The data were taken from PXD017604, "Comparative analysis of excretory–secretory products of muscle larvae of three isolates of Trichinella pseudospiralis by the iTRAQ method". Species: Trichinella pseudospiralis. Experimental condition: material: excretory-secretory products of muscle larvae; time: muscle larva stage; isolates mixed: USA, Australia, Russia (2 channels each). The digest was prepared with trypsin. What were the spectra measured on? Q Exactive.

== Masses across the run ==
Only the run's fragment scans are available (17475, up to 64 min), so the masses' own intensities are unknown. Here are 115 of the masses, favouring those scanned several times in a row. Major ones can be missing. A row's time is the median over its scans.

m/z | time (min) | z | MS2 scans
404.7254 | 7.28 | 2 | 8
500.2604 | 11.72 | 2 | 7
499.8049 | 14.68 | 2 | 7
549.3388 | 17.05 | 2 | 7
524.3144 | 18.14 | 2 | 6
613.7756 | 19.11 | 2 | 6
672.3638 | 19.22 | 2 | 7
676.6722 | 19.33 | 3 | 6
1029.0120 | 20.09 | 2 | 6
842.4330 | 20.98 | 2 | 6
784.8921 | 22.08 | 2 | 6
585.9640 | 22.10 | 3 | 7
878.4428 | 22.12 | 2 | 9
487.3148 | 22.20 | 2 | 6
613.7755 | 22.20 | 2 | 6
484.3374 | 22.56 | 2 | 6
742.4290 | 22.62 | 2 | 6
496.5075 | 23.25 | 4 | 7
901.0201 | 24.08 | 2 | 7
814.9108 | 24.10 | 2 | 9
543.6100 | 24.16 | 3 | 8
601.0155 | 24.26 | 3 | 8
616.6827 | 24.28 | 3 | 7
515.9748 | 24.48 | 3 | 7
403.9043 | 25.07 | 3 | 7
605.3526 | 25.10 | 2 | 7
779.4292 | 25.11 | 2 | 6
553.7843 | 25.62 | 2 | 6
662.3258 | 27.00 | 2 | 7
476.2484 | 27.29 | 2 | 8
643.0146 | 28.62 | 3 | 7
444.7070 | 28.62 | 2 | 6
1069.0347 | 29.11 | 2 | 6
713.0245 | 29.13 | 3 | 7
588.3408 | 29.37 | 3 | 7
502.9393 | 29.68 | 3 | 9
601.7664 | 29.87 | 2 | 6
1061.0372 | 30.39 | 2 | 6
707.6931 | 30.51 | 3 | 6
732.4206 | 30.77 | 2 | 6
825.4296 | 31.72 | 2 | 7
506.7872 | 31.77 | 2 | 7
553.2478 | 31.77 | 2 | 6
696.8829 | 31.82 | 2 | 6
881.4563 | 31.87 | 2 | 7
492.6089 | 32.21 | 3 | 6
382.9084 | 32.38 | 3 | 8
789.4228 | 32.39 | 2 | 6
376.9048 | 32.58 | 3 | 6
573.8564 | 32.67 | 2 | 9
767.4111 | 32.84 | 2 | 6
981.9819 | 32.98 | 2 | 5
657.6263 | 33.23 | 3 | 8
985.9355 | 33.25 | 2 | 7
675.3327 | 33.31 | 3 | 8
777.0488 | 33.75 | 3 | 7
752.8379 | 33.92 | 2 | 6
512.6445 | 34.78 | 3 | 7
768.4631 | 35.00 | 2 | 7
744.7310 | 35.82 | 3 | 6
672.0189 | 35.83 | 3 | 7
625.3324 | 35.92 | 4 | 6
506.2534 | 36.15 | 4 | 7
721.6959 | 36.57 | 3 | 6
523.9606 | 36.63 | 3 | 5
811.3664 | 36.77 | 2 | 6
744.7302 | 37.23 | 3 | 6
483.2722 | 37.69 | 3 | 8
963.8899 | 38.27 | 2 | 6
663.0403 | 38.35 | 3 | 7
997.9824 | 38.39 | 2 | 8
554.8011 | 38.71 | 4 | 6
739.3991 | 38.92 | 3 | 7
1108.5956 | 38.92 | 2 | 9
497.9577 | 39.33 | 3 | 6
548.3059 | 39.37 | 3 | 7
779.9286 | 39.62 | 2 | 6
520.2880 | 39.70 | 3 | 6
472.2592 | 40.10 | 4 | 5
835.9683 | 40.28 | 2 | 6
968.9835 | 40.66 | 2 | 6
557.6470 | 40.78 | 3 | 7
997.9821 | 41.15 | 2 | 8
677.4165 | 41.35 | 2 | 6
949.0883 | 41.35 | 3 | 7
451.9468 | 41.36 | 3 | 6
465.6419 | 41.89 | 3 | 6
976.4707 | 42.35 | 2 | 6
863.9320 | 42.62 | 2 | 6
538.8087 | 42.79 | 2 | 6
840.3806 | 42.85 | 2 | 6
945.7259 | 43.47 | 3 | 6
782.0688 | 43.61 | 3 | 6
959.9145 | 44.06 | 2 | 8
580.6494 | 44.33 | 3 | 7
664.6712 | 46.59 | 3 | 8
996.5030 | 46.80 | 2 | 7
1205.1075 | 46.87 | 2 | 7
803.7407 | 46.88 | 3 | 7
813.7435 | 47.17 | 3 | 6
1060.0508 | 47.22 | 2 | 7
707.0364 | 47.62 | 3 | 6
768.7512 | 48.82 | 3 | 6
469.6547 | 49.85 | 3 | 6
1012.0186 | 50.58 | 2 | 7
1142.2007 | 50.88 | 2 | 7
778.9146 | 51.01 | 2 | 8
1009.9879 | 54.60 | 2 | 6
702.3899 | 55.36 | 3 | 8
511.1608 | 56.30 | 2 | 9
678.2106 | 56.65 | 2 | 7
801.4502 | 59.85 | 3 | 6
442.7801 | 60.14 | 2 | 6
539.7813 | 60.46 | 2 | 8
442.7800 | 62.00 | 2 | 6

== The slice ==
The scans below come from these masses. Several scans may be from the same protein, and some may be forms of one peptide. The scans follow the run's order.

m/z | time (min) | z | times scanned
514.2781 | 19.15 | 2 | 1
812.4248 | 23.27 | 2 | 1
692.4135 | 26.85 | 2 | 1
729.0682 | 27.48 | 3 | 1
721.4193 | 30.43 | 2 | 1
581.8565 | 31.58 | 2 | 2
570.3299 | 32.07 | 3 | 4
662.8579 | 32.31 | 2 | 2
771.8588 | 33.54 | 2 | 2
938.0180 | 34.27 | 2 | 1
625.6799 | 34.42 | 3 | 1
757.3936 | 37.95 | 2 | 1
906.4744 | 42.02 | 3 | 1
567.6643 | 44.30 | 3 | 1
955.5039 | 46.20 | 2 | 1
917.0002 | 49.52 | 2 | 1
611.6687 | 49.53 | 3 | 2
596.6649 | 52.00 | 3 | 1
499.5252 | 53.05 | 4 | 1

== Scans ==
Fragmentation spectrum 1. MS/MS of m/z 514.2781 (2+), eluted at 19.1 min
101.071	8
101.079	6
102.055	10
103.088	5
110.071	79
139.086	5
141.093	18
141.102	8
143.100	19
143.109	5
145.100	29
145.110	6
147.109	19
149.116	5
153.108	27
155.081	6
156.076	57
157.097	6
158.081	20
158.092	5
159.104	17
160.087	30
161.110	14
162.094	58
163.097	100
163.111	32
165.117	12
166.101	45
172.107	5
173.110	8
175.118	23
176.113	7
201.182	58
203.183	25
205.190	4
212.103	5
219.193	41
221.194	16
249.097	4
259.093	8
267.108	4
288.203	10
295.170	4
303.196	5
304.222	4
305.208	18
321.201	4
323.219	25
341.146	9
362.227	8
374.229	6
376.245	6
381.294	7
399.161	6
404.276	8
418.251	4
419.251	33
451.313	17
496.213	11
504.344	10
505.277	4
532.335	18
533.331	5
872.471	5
Likeliest peptide: [+304.2054]-NLPGGEH [fairly high, 95%]
Protein: Uncharacterized protein (T4A_5203, A0A0V1JQJ5)
Peaks accounted for:
m/z 110.071: H immonium
m/z 156.076: y1+
m/z 419.251: b1+
m/z 532.335: b2+
m/z 496.213: y5+
m/z 102.055: E immonium
m/z 504.344: a2+
m/z 341.146: int PGGE
m/z 399.161: y4+
m/z 212.103: int PGG
m/z 872.471: b6+
m/z 505.277: parent-H2O++
m/z 267.108: y2-H2O+

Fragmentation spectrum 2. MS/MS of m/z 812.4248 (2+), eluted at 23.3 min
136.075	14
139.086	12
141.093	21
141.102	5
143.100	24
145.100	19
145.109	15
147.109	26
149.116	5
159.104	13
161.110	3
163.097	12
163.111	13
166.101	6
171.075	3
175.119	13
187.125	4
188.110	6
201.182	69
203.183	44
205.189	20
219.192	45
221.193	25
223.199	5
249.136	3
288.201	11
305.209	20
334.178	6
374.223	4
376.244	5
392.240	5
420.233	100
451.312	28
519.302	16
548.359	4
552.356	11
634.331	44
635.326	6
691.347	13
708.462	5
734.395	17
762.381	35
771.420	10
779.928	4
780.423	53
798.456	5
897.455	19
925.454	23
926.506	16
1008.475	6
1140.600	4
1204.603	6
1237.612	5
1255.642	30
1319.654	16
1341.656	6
Likeliest peptide: [+304.2054]-DVDGAYM[+15.9949]TK[+304.2054] [high, 99%]
Protein: Keratin, type II cytoskeletal 1 (KRT1, P04264, Homo sapiens) (or a close relative), a common contaminant
Peaks accounted for:
m/z 420.233: b1+
m/z 780.423: parent-CH4SO++
m/z 634.331: b3+
m/z 762.381: b5+
m/z 451.312: y1+
m/z 925.454: b6+
m/z 305.209: tag ion
m/z 897.455: a6+
m/z 926.506: y6-CH4SO+
m/z 519.302: b2+
m/z 136.075: Y immonium
m/z 691.347: b4+
m/z 552.356: y2+
m/z 1008.475: b7-CH4SO+
m/z 1204.603: y8+
m/z 798.456: y4-CH4SO+
m/z 392.240: a1+
m/z 1140.600: y8-CH4SO+

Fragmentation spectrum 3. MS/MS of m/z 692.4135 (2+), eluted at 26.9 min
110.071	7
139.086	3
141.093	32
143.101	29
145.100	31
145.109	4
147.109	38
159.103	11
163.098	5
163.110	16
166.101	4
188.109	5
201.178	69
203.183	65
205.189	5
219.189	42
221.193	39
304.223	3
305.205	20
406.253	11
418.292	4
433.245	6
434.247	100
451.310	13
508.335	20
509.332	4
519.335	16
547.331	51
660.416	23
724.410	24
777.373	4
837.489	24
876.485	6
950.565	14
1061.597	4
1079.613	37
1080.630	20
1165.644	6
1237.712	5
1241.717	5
Likeliest peptide: [+304.2054]-EIISEGK[+304.2054] [medium, 80%]
Protein: Poly(U)-specific endoribonuclease-like protein (K02A11.3, A0A0V1FY42), if the peptide is right
Peaks accounted for:
m/z 434.247: b1+
m/z 547.331: b2+
m/z 837.489: y5+
m/z 724.410: y4+
m/z 660.416: b3+
m/z 508.335: y2+
m/z 519.335: a2+
m/z 950.565: y6+
m/z 451.310: y1+
m/z 406.253: a1+
m/z 876.485: b5+

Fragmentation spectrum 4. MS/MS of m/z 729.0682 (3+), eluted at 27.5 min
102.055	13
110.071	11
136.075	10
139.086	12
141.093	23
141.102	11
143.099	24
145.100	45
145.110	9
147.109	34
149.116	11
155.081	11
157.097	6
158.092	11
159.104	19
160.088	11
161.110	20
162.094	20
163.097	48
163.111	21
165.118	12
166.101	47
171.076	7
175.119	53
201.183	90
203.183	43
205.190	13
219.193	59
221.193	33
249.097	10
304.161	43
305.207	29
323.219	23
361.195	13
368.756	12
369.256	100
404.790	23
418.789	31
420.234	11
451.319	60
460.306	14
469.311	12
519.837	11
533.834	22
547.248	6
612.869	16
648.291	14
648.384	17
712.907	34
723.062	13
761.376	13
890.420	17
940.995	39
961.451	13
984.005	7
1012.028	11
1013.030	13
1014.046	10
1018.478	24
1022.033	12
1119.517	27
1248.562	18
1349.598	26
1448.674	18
Likeliest peptide: [+304.2054]-K[+304.2054]VTETGAELTNEER [high, 99%]
Protein: 14-3-3-like protein 2 (ftt-2, A0A0V1ITI5)
Peaks accounted for:
m/z 369.256: b1++
m/z 175.119: y1+
m/z 304.161: y2+
m/z 712.907: b8++
m/z 418.789: b2++
m/z 305.207: tag ion
m/z 1119.517: y10+
m/z 1349.598: y12+
m/z 1018.478: y9+
m/z 533.834: b4++
m/z 1248.562: y11+
m/z 1448.674: y13+
m/z 890.420: y7+
m/z 648.384: b7++
m/z 612.869: b6++
m/z 648.291: y5+
m/z 460.306: b3-H2O++
m/z 761.376: y6+
m/z 723.062: parent-H2O+++
m/z 961.451: y8+
m/z 102.055: E immonium
m/z 469.311: b3++
m/z 158.092: y1-NH3+
m/z 547.248: y4+

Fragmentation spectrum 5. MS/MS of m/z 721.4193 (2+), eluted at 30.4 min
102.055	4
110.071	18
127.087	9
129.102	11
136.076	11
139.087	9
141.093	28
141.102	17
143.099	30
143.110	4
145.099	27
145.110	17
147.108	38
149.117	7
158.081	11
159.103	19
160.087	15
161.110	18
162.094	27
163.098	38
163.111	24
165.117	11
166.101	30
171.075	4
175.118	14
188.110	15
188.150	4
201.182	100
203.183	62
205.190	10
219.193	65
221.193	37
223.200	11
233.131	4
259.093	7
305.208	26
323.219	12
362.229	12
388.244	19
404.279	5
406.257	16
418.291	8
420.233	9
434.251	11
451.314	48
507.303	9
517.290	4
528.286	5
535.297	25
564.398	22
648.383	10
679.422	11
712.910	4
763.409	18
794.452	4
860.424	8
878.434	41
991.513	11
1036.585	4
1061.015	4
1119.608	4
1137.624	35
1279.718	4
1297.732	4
Likeliest peptide: [+304.2054]-TELDDIK[+304.2054] [fairly high, 85%]
Protein: Uncharacterized protein (T4A_5203, A0A0V1JQJ5)
Peaks accounted for:
m/z 451.314: y1+
m/z 878.434: b5+
m/z 305.208: tag ion
m/z 535.297: b2+
m/z 564.398: y2+
m/z 763.409: b4+
m/z 406.257: b1+
m/z 991.513: b6+
m/z 679.422: y3+
m/z 648.383: b3+
m/z 507.303: a2+
m/z 860.424: b5-H2O+
m/z 712.910: parent-NH3++
m/z 102.055: E immonium
m/z 794.452: y4+
m/z 1036.585: y6+
m/z 517.290: b2-H2O+

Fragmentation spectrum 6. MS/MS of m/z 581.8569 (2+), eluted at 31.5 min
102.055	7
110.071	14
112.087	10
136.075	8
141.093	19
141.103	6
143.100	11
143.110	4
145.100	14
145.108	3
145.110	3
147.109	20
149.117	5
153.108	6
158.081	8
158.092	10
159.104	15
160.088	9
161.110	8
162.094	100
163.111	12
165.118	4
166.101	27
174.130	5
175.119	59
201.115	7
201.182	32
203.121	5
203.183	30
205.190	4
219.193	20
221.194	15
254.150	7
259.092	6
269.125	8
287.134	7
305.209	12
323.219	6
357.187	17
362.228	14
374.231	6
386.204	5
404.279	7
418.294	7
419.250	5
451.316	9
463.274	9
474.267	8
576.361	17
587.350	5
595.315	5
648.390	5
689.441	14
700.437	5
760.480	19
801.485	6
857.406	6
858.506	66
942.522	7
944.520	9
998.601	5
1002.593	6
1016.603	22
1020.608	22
Likeliest peptide: [+304.2054]-SALLADIR [low, 60%]
Protein: WH2 domain-containing protein (T4A_475, A0A0V0YNB6), if the peptide is right
Peaks accounted for:
m/z 175.119: y1+
m/z 760.480: b5+
m/z 576.361: b3+
m/z 689.441: b4+
m/z 305.209: tag ion
m/z 112.087: R-NH3 immonium
m/z 158.092: y1-NH3+
m/z 463.274: b2+
m/z 474.267: y4+
m/z 700.437: y6+
m/z 587.350: y5+
m/z 386.204: y3-NH3+

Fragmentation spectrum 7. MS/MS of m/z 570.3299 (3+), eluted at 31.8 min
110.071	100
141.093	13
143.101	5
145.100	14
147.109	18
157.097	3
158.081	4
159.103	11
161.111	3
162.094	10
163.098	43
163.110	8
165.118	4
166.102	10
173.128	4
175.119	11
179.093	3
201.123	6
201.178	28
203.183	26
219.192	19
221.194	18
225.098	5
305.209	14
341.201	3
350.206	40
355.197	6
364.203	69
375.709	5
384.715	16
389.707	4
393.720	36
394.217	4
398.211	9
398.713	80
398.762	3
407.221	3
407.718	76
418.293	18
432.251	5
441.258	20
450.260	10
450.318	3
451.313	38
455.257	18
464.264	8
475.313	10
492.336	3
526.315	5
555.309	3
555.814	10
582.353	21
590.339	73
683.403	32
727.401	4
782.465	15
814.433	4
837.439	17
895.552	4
Likeliest peptide: [+304.2054]-IGDHSLVTMK[+304.2054] [high, 99%]
Protein: Uncharacterized protein (T4B_7077, A0A0V1J969)
Peaks accounted for:
m/z 110.071: H immonium
m/z 398.713: b5-H2O++
m/z 407.718: b5++
m/z 590.339: b3+
m/z 364.203: b4++
m/z 451.313: y1+
m/z 683.403: y3+
m/z 582.353: y2+
m/z 418.293: b1+
m/z 455.257: b6-H2O++
m/z 782.465: y4+
m/z 305.209: tag ion
m/z 475.313: b2+
m/z 464.264: b6++
m/z 201.123: int SL
m/z 355.197: b4-H2O++
m/z 225.098: int HS
m/z 895.552: y5+
m/z 814.433: b5+
m/z 727.401: b4+
m/z 173.128: int SL-CO
m/z 555.309: b8-H2O++

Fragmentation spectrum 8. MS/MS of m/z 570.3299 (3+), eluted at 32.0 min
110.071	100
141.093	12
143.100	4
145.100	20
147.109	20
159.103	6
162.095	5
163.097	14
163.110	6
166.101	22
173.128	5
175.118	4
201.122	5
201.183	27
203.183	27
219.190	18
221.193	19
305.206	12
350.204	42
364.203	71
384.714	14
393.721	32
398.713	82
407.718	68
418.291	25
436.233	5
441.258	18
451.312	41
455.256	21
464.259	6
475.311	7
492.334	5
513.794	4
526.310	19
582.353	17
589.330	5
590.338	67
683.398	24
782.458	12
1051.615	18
Same precursor as scan 7 and at about the same time. The peaks in common include scan 7's b3+, b4++, b5++, b6++, y1+, y2+, y3+ and y4+.
Likeliest peptide: [+304.2054]-IGDHSLVTMK[+304.2054] [high, 99%]
Protein: Uncharacterized protein (T4B_7077, A0A0V1J969)
Peaks accounted for:
m/z 110.071: H immonium
m/z 398.713: b5-H2O++
m/z 364.203: b4++
m/z 407.718: b5++
m/z 590.338: b3+
m/z 451.312: y1+
m/z 418.291: b1+
m/z 683.398: y3+
m/z 455.256: b6-H2O++
m/z 582.353: y2+
m/z 782.458: y4+
m/z 475.311: b2+
m/z 464.259: b6++
m/z 201.122: int SL
m/z 173.128: int SL-CO
m/z 513.794: b7++

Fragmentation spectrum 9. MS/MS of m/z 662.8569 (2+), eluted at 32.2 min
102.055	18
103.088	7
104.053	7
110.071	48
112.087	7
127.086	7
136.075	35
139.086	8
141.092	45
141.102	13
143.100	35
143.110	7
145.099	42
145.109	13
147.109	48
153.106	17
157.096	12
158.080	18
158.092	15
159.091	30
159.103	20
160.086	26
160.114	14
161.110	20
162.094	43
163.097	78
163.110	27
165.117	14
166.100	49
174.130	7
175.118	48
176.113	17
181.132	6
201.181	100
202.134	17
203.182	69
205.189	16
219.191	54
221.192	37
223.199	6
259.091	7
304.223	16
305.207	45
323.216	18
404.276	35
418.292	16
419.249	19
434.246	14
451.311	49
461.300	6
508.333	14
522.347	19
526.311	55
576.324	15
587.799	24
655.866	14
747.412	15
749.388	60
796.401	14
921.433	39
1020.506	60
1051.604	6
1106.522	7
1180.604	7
Likeliest peptide: [+304.2054]-VGDYGPLSGR [high, 98%]
Protein: cathepsin X (Ctsz, A0A0V1JYR0)
Peaks accounted for:
m/z 749.388: y7+
m/z 175.118: y1+
m/z 921.433: y9+
m/z 136.075: Y immonium
m/z 404.276: b1+
m/z 576.324: b3+
m/z 158.092: y1-NH3+
m/z 796.401: b5+
m/z 112.087: R-NH3 immonium
m/z 461.300: b2+

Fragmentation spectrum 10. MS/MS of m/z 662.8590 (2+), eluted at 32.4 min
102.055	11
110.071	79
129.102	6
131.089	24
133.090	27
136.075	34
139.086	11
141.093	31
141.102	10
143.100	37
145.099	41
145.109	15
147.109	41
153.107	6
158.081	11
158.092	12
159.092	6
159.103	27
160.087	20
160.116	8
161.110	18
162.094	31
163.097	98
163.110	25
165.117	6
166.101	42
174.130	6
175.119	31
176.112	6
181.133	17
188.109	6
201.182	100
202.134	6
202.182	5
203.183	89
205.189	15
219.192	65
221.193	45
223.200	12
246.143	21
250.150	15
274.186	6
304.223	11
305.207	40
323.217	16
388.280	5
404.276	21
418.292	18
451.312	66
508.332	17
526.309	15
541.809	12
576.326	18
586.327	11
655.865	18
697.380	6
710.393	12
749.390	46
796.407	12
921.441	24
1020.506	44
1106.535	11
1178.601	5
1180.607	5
Same precursor as scan 9 and at about the same time. The peaks in common include that scan's b1+, b3+, b5+, y1+, y7+ and y9+.
Likeliest peptide: [+304.2054]-VGDYGPLSGR [fairly high, 90%]
Protein: cathepsin X (Ctsz, A0A0V1JYR0)
Peaks accounted for:
m/z 749.390: y7+
m/z 136.075: Y immonium
m/z 175.119: y1+
m/z 921.441: y9+
m/z 404.276: b1+
m/z 576.326: b3+
m/z 796.407: b5+
m/z 158.092: y1-NH3+
m/z 586.327: y6+

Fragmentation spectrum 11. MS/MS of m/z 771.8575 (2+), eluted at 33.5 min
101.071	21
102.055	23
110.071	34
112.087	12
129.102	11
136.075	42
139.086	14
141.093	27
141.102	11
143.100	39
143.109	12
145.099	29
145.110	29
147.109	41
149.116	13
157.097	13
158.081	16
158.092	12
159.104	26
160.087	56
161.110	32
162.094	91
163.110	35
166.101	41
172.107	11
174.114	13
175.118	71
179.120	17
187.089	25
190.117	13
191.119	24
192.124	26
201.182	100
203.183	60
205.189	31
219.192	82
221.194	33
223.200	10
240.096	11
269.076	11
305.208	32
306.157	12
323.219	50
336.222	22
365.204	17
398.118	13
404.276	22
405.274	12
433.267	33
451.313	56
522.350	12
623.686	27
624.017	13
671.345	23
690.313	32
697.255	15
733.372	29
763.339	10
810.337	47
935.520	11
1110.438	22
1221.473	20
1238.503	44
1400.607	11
Likeliest peptide: [+304.2054]-QNADIC[+45.9877]QNMR [fairly high, 90%]
Protein: Uncharacterized protein (T4A_5203, A0A0V1JQJ5)
Peaks accounted for:
m/z 175.118: y1+
m/z 810.337: y6+
m/z 433.267: b1+
m/z 305.208: tag ion
m/z 733.372: b4+
m/z 1110.438: y9+
m/z 101.071: Q immonium
m/z 697.255: y5+
m/z 306.157: y2+
m/z 405.274: a1+
m/z 158.092: y1-NH3+
m/z 112.087: R-NH3 immonium
m/z 763.339: parent-NH3++

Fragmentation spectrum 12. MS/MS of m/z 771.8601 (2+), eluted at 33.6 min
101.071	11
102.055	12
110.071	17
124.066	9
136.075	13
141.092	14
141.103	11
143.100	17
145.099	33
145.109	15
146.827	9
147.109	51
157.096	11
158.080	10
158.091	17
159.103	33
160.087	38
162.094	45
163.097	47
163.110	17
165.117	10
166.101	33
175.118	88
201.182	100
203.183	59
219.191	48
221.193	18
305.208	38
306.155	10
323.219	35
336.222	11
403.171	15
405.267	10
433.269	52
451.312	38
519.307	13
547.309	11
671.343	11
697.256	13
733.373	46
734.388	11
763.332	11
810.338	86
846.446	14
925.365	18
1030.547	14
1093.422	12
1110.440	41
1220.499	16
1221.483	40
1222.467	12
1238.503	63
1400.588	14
Same precursor as scan 11 and at about the same time. The peaks in common include that scan's b1+, b4+, y1+, y2+, y5+, y6+ and y9+.
Likeliest peptide: [+304.2054]-QNADIC[+45.9877]QNMR [high, 99%]
Protein: Uncharacterized protein (T4A_5203, A0A0V1JQJ5)
Peaks accounted for:
m/z 175.118: y1+
m/z 810.338: y6+
m/z 433.269: b1+
m/z 733.373: b4+
m/z 1110.440: y9+
m/z 305.208: tag ion
m/z 925.365: y7+
m/z 158.091: y1-NH3+
m/z 403.171: y3-NH3+
m/z 697.256: y5+
m/z 1093.422: y9-NH3+
m/z 547.309: b2+
m/z 101.071: Q immonium
m/z 763.332: parent-NH3++
m/z 306.155: y2+

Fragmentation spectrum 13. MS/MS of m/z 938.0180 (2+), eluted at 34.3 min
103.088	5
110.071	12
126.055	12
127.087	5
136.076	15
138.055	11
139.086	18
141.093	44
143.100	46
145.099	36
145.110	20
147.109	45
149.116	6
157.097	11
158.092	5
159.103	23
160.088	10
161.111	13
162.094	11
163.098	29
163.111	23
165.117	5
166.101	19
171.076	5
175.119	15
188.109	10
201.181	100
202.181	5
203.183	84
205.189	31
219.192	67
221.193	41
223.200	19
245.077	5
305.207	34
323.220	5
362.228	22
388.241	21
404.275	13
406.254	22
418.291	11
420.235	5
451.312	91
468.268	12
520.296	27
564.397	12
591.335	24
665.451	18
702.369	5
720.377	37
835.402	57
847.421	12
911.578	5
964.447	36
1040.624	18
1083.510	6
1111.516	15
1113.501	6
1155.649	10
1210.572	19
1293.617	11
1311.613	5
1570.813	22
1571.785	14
Likeliest peptide: [+304.2054]-TNAEN[+0.9840]EFVTIK[+304.2054] [high, 99%]
Protein: Keratin, type II cytoskeletal 1 (KRT1, P04264, Homo sapiens) (or a close relative), a common contaminant
Peaks accounted for:
m/z 451.312: y1+
m/z 835.402: b5+
m/z 720.377: b4+
m/z 964.447: b6+
m/z 305.207: tag ion
m/z 520.296: b2+
m/z 591.335: b3+
m/z 406.254: b1+
m/z 1210.572: b8+
m/z 1040.624: y6+
m/z 665.451: y3+
m/z 1111.516: b7+
m/z 564.397: y2+
m/z 1293.617: b9-H2O+
m/z 1155.649: y7+
m/z 1083.510: a7+
m/z 911.578: y5+
m/z 1311.613: b9+
m/z 702.369: b4-H2O+

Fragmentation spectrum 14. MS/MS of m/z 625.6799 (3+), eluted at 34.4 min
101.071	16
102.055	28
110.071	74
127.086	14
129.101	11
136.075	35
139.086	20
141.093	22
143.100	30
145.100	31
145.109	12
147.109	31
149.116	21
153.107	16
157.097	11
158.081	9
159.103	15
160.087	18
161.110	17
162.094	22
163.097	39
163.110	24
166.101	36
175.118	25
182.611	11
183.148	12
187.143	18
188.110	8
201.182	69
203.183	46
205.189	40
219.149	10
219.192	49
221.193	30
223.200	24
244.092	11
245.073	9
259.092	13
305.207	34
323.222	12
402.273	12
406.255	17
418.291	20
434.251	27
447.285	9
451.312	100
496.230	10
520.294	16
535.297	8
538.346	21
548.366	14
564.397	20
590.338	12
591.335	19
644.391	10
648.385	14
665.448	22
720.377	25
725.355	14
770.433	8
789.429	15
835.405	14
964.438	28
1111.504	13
Same neutral mass as scan 13, at another charge and at about the same time. The peaks in common include that scan's b3+, b4+, b5+, b6+, b7+, y1+, y2+ and y3+.
Likeliest peptide: [+304.2054]-TNAEN[+0.9840]EFVTIK[+304.2054] [high, 99%]
Protein: Keratin, type II cytoskeletal 1 (KRT1, P04264, Homo sapiens) (or a close relative), a common contaminant
Peaks accounted for:
m/z 451.312: y1+
m/z 305.207: tag ion
m/z 964.438: b6+
m/z 102.055: E immonium
m/z 720.377: b4+
m/z 665.448: y3+
m/z 564.397: y2+
m/z 591.335: b3+
m/z 406.255: b1+
m/z 520.294: b2+
m/z 835.405: b5+
m/z 1111.504: b7+
m/z 447.285: y5-H2O++

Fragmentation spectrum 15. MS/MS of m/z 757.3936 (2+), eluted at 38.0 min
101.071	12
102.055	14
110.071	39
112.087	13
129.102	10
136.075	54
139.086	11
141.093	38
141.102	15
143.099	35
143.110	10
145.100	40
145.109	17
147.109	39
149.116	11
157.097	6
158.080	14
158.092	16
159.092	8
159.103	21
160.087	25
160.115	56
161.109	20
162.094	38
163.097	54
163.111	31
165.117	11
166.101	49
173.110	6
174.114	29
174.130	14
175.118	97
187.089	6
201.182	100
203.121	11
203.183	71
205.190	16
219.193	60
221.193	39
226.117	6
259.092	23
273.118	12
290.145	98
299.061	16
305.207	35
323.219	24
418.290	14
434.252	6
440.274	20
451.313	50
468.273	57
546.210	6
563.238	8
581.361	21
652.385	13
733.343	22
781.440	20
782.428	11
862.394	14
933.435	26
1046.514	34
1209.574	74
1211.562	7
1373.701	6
Likeliest peptide: [+304.2054]-YLAEVATGDDR [high, 99%]
Protein: 14-3-3-like protein 2 (ftt-2, A0A0V1ITI5)
Peaks accounted for:
m/z 290.145: y2+
m/z 175.118: y1+
m/z 468.273: b1+
m/z 136.075: Y immonium
m/z 1046.514: y10+
m/z 933.435: y9+
m/z 733.343: y7+
m/z 581.361: b2+
m/z 440.274: a1+
m/z 781.440: b4+
m/z 158.092: y1-NH3+
m/z 102.055: E immonium
m/z 862.394: y8+
m/z 652.385: b3+
m/z 112.087: R-NH3 immonium
m/z 273.118: y2-NH3+
m/z 563.238: y5+
m/z 546.210: y5-NH3+

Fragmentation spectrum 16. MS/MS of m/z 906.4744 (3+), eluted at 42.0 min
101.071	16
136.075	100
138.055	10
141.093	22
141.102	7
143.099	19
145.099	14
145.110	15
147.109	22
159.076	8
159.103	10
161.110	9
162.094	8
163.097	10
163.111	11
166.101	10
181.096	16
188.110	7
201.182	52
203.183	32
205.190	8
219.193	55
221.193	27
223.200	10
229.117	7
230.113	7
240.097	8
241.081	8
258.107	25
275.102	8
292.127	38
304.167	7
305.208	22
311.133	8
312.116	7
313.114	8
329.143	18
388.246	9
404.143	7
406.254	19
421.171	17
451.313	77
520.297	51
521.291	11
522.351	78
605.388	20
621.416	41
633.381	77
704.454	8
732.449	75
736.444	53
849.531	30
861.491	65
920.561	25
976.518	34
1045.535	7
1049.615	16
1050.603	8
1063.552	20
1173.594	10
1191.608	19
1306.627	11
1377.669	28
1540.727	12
Likeliest peptide: [+304.2054]-TNIVEN[+0.9840]SQN[+0.9840]AYQEALDVAK[+304.2054] [high, 99%]
Protein: 14-3-3-like protein 2 (ftt-2, A0A0V1ITI5)
Peaks accounted for:
m/z 136.075: Y immonium
m/z 522.351: y2+
m/z 633.381: b3+
m/z 451.313: y1+
m/z 732.449: b4+
m/z 861.491: b5+
m/z 736.444: y4+
m/z 520.297: b2+
m/z 621.416: y3+
m/z 292.127: int YQ
m/z 976.518: b6+
m/z 849.531: y5+
m/z 1377.669: b10+
m/z 258.107: int QE
m/z 920.561: y6+
m/z 305.208: tag ion
m/z 605.388: a3+
m/z 1063.552: b7+
m/z 406.254: b1+
m/z 1191.608: b8+
m/z 329.143: int QEA
m/z 421.171: int YQE
m/z 1049.615: y7+
m/z 101.071: Q immonium
m/z 1540.727: b11+
m/z 1306.627: b9+
m/z 1173.594: b8-H2O+
m/z 704.454: a4+
m/z 311.133: int QEA-H2O
m/z 240.097: int QE-H2O
m/z 1045.535: b7-H2O+
m/z 230.113: int QE-CO
m/z 229.117: int VE

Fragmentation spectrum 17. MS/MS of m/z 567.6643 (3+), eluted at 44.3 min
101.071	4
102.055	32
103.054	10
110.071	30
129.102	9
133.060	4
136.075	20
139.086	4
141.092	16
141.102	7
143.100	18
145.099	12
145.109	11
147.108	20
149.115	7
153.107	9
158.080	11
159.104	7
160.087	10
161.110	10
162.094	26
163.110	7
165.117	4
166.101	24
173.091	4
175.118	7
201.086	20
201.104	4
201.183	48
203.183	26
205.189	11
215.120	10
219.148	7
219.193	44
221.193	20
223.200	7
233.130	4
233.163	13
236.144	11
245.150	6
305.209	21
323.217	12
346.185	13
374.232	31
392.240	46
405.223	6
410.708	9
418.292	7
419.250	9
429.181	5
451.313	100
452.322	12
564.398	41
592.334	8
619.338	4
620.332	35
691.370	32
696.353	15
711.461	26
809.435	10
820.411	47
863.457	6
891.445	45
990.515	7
Likeliest peptide: [+304.2054]-SPMAEAVFLK[+304.2054] [high, 99%]
Protein: Protein VPRBP (VPRBP, A0A0V1EFZ7)
Peaks accounted for:
m/z 451.313: y1+
m/z 820.411: b5+
m/z 392.240: b1+
m/z 891.445: b6+
m/z 564.398: y2+
m/z 620.332: b3+
m/z 102.055: E immonium
m/z 691.370: b4+
m/z 711.461: y3+
m/z 305.209: tag ion
m/z 592.334: a3+
m/z 990.515: b7+
m/z 863.457: a6+

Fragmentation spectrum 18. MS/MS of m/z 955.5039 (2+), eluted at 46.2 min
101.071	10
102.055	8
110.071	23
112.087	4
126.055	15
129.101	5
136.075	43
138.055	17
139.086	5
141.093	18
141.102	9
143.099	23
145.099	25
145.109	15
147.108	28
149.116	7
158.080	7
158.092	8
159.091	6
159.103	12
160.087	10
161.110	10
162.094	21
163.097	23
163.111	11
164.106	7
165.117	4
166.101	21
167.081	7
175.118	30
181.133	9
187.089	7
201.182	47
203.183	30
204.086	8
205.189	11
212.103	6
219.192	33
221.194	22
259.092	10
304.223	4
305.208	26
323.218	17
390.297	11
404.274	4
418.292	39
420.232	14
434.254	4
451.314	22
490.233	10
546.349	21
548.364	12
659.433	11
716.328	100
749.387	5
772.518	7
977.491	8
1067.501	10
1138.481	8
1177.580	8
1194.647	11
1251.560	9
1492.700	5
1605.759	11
Likeliest peptide: [+304.2054]-IQLLGSYDPENNSR [fairly high, 90%]
Protein: Protein VPRBP (VPRBP, A0A0V1EFZ7)
Peaks accounted for:
m/z 716.328: y6+
m/z 136.075: Y immonium
m/z 418.292: b1+
m/z 175.118: y1+
m/z 305.208: tag ion
m/z 546.349: b2+
m/z 1194.647: b8+
m/z 659.433: b3+
m/z 390.297: a1+
m/z 490.233: y4+
m/z 101.071: Q immonium
m/z 1251.560: y11+
m/z 158.092: y1-NH3+
m/z 102.055: E immonium
m/z 1138.481: y10+
m/z 772.518: b4+
m/z 1492.700: y13+
m/z 112.087: R-NH3 immonium

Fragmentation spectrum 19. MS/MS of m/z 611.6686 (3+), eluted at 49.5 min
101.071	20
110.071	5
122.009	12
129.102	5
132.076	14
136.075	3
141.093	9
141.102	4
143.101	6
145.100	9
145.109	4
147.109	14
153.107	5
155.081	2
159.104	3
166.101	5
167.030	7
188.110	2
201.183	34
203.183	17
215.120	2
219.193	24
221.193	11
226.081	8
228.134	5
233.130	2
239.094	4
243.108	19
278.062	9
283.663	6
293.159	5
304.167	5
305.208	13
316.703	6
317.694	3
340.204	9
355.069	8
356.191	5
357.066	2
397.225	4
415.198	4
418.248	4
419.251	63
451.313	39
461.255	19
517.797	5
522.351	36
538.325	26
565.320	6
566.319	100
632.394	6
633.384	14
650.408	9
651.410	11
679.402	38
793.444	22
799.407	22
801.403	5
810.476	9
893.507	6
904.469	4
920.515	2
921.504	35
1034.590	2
Likeliest peptide: [+304.2054]-NFINQLC[+45.9877]QAK[+304.2054] [high, 99%]
Protein: Uncharacterized protein (T4A_5203, A0A0V1JQJ5)
Peaks accounted for:
m/z 566.319: b2+
m/z 419.251: b1+
m/z 451.313: y1+
m/z 679.402: b3+
m/z 522.351: y2+
m/z 921.504: b5+
m/z 538.325: a2+
m/z 799.407: y4+
m/z 793.444: b4+
m/z 101.071: Q immonium
m/z 243.108: int NQ
m/z 633.384: y3-NH3+
m/z 305.208: tag ion
m/z 651.410: a3+
m/z 650.408: y3+
m/z 278.062: int C[+45.9877]Q
m/z 632.394: y3-H2O+
m/z 893.507: a5+
m/z 228.134: int IN
m/z 356.191: int INQ
m/z 904.469: b5-NH3+
m/z 1034.590: b6+

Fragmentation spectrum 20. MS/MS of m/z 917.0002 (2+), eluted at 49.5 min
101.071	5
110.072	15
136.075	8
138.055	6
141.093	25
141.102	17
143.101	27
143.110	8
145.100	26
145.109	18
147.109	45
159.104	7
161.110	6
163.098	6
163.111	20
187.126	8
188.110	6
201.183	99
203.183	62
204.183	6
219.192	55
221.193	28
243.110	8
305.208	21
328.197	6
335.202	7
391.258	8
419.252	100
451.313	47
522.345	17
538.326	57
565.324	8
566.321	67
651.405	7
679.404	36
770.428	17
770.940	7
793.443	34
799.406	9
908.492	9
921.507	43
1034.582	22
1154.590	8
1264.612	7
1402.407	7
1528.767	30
Same neutral mass as scan 19, in a different charge state and at about the same time. The peaks in common include scan 19's b2+, b3+, b4+, b5+, b6+, y1+, y2+ and y4+.
Likeliest peptide: [+304.2054]-NFINQLC[+45.9877]QAK[+304.2054] [high, 99%]
Protein: Uncharacterized protein (T4A_5203, A0A0V1JQJ5)
Peaks accounted for:
m/z 419.252: b1+
m/z 566.321: b2+
m/z 538.326: a2+
m/z 451.313: y1+
m/z 921.507: b5+
m/z 679.404: b3+
m/z 793.443: b4+
m/z 1034.582: b6+
m/z 305.208: tag ion
m/z 522.345: y2+
m/z 799.406: y4+
m/z 908.492: parent-NH3++
m/z 1154.590: y7+
m/z 391.258: a1+
m/z 651.405: a3+
m/z 101.071: Q immonium

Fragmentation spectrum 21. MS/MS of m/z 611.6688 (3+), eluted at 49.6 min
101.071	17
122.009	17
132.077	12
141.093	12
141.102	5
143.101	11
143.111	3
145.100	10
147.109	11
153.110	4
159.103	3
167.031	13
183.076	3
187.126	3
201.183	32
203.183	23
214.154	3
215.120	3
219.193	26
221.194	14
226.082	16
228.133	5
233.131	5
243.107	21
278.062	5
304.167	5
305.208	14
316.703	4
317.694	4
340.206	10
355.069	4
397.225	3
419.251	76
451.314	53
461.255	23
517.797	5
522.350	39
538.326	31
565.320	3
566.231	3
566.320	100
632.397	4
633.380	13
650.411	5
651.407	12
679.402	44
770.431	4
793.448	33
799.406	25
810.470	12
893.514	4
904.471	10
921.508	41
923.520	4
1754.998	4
The same precursor as scan 19 and at about the same time. Recurring here: scan 19's b2+, b3+, b4+, b5+, y1+, y2+, y3+ and y4+.
Likeliest peptide: [+304.2054]-NFINQLC[+45.9877]QAK[+304.2054] [high, 99%]
Protein: Uncharacterized protein (T4A_5203, A0A0V1JQJ5)
Peaks accounted for:
m/z 566.320: b2+
m/z 419.251: b1+
m/z 451.314: y1+
m/z 679.402: b3+
m/z 921.508: b5+
m/z 522.350: y2+
m/z 793.448: b4+
m/z 538.326: a2+
m/z 799.406: y4+
m/z 243.107: int NQ
m/z 101.071: Q immonium
m/z 305.208: tag ion
m/z 633.380: y3-NH3+
m/z 651.407: a3+
m/z 904.471: b5-NH3+
m/z 228.133: int IN
m/z 650.411: y3+
m/z 278.062: int C[+45.9877]Q
m/z 893.514: a5+
m/z 632.397: y3-H2O+

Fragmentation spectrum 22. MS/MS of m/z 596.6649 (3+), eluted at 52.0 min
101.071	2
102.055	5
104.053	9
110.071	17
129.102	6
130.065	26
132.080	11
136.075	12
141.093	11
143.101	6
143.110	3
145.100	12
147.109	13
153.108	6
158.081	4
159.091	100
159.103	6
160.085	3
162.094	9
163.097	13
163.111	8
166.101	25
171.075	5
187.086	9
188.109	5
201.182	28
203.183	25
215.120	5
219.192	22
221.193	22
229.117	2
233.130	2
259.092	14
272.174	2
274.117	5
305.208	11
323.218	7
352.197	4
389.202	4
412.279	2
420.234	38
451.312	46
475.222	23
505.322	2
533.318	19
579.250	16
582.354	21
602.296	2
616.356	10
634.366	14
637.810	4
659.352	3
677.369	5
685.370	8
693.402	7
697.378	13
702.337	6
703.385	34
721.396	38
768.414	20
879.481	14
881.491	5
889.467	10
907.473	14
Likeliest peptide: [+304.2054]-DLTSWIADMK[+304.2054] [high, 99%]
Protein: N-glycosylase/DNA lyase (alpha-Spec, A0A0V1EC72)
Peaks accounted for:
m/z 159.091: W immonium
m/z 451.312: y1+
m/z 420.234: b1+
m/z 721.396: b4+
m/z 703.385: b4-H2O+
m/z 582.354: y2+
m/z 768.414: y4+
m/z 533.318: b2+
m/z 907.473: b5+
m/z 634.366: b3+
m/z 879.481: a5+
m/z 697.378: y3+
m/z 305.208: tag ion
m/z 889.467: b5-H2O+
m/z 616.356: b3-H2O+
m/z 104.053: M immonium
m/z 693.402: a4+
m/z 274.117: int SW
m/z 881.491: y5+
m/z 505.322: a2+

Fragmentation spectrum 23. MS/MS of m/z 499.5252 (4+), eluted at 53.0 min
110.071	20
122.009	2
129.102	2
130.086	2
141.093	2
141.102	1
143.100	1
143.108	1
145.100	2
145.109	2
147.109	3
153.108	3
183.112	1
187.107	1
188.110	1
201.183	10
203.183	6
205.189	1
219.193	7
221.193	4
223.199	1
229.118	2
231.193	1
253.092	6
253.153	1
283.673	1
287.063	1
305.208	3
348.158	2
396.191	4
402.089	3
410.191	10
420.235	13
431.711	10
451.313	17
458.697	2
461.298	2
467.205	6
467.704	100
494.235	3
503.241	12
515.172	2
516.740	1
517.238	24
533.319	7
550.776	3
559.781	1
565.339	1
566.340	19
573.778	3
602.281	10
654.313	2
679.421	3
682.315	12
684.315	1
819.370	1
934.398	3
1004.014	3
Likeliest peptide: [+304.2054]-DIC[+45.9877]HDVLGLLDK[+304.2054] [high, 99%]
Protein: 14-3-3-like protein 2 (ftt-2, A0A0V1ITI5)
Peaks accounted for:
m/z 467.704: b5++
m/z 517.238: b6++
m/z 110.071: H immonium
m/z 566.340: y2+
m/z 451.313: y1+
m/z 420.235: b1+
m/z 682.315: b3+
m/z 410.191: b4++
m/z 602.281: b8++
m/z 533.319: b2+
m/z 253.092: int HD
m/z 573.778: b7++
m/z 934.398: b5+
m/z 402.089: int C[+45.9877]HD
m/z 679.421: y3+
m/z 305.208: tag ion
m/z 458.697: b5-H2O++
m/z 654.313: a3+
m/z 229.118: int LD
m/z 515.172: int IC[+45.9877]HD
m/z 287.063: int C[+45.9877]H
m/z 819.370: b4+
m/z 283.673: y2++

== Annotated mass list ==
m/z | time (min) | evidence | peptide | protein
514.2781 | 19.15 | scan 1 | [+304.2054]-NLPGGEH | Uncharacterized protein (A0A0V1JQJ5)
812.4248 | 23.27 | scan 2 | [+304.2054]-DVDGAYM[+15.9949]TK[+304.2054] | KRT1 of Homo sapiens (or a close relative), a contaminant
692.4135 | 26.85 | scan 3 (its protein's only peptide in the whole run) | [+304.2054]-EIISEGK[+304.2054] (uncertain) | K02A11.3, if the peptide is right (rests on one peptide)
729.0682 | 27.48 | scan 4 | [+304.2054]-K[+304.2054]VTETGAELTNEER | ftt-2
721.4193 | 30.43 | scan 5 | [+304.2054]-TELDDIK[+304.2054] | Uncharacterized protein (A0A0V1JQJ5)
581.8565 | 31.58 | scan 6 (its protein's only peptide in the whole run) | [+304.2054]-SALLADIR (uncertain) | WH2 domain-containing protein (A0A0V0YNB6), if the peptide is right (rests on one peptide)
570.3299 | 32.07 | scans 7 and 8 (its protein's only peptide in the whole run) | [+304.2054]-IGDHSLVTMK[+304.2054] | Uncharacterized protein (A0A0V1J969) (rests on one peptide)
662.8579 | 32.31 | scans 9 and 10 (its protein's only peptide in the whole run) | [+304.2054]-VGDYGPLSGR | Ctsz (rests on one peptide)
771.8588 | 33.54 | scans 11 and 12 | [+304.2054]-QNADIC[+45.9877]QNMR | Uncharacterized protein (A0A0V1JQJ5)
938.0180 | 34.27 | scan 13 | [+304.2054]-TNAEN[+0.9840]EFVTIK[+304.2054] | KRT1 of Homo sapiens (or a close relative), a contaminant
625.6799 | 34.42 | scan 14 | [+304.2054]-TNAEN[+0.9840]EFVTIK[+304.2054] | KRT1 of Homo sapiens (or a close relative), a contaminant
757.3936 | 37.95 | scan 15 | [+304.2054]-YLAEVATGDDR | ftt-2
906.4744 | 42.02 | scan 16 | [+304.2054]-TNIVEN[+0.9840]SQN[+0.9840]AYQEALDVAK[+304.2054] | ftt-2
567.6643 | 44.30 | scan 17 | [+304.2054]-SPMAEAVFLK[+304.2054] | VPRBP
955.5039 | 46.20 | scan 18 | [+304.2054]-IQLLGSYDPENNSR | VPRBP
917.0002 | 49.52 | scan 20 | [+304.2054]-NFINQLC[+45.9877]QAK[+304.2054] | Uncharacterized protein (A0A0V1JQJ5)
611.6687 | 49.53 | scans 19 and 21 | [+304.2054]-NFINQLC[+45.9877]QAK[+304.2054] | Uncharacterized protein (A0A0V1JQJ5)
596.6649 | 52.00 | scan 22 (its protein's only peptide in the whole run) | [+304.2054]-DLTSWIADMK[+304.2054] | alpha-Spec (rests on one peptide)
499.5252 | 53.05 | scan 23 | [+304.2054]-DIC[+45.9877]HDVLGLLDK[+304.2054] | ftt-2

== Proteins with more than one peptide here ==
- Scans 1, 5, 11, 12, 19, 20 and 21: 4 peptides of Uncharacterized protein (T4A_5203, A0A0V1JQJ5). These scans cover residues 130-136, 186-195, 208-214 and 267-276 of its 287 residues.
- Scans 2, 13 and 14: 2 peptides of Keratin, type II cytoskeletal 1 (KRT1, P04264, Homo sapiens), a common contaminant. These scans cover residues 278-288 and 290-298 of its 644 residues.
- Scans 4, 15, 16 and 23: 4 peptides of 14-3-3-like protein 2 (ftt-2, A0A0V1ITI5). These scans cover residues 29-42, 93-104 and 129-158 of its 251 residues.
- Scans 17 and 18: 2 peptides of Protein VPRBP (VPRBP, A0A0V1EFZ7). These scans cover residues 30-39 and 125-138 of its 1715 residues.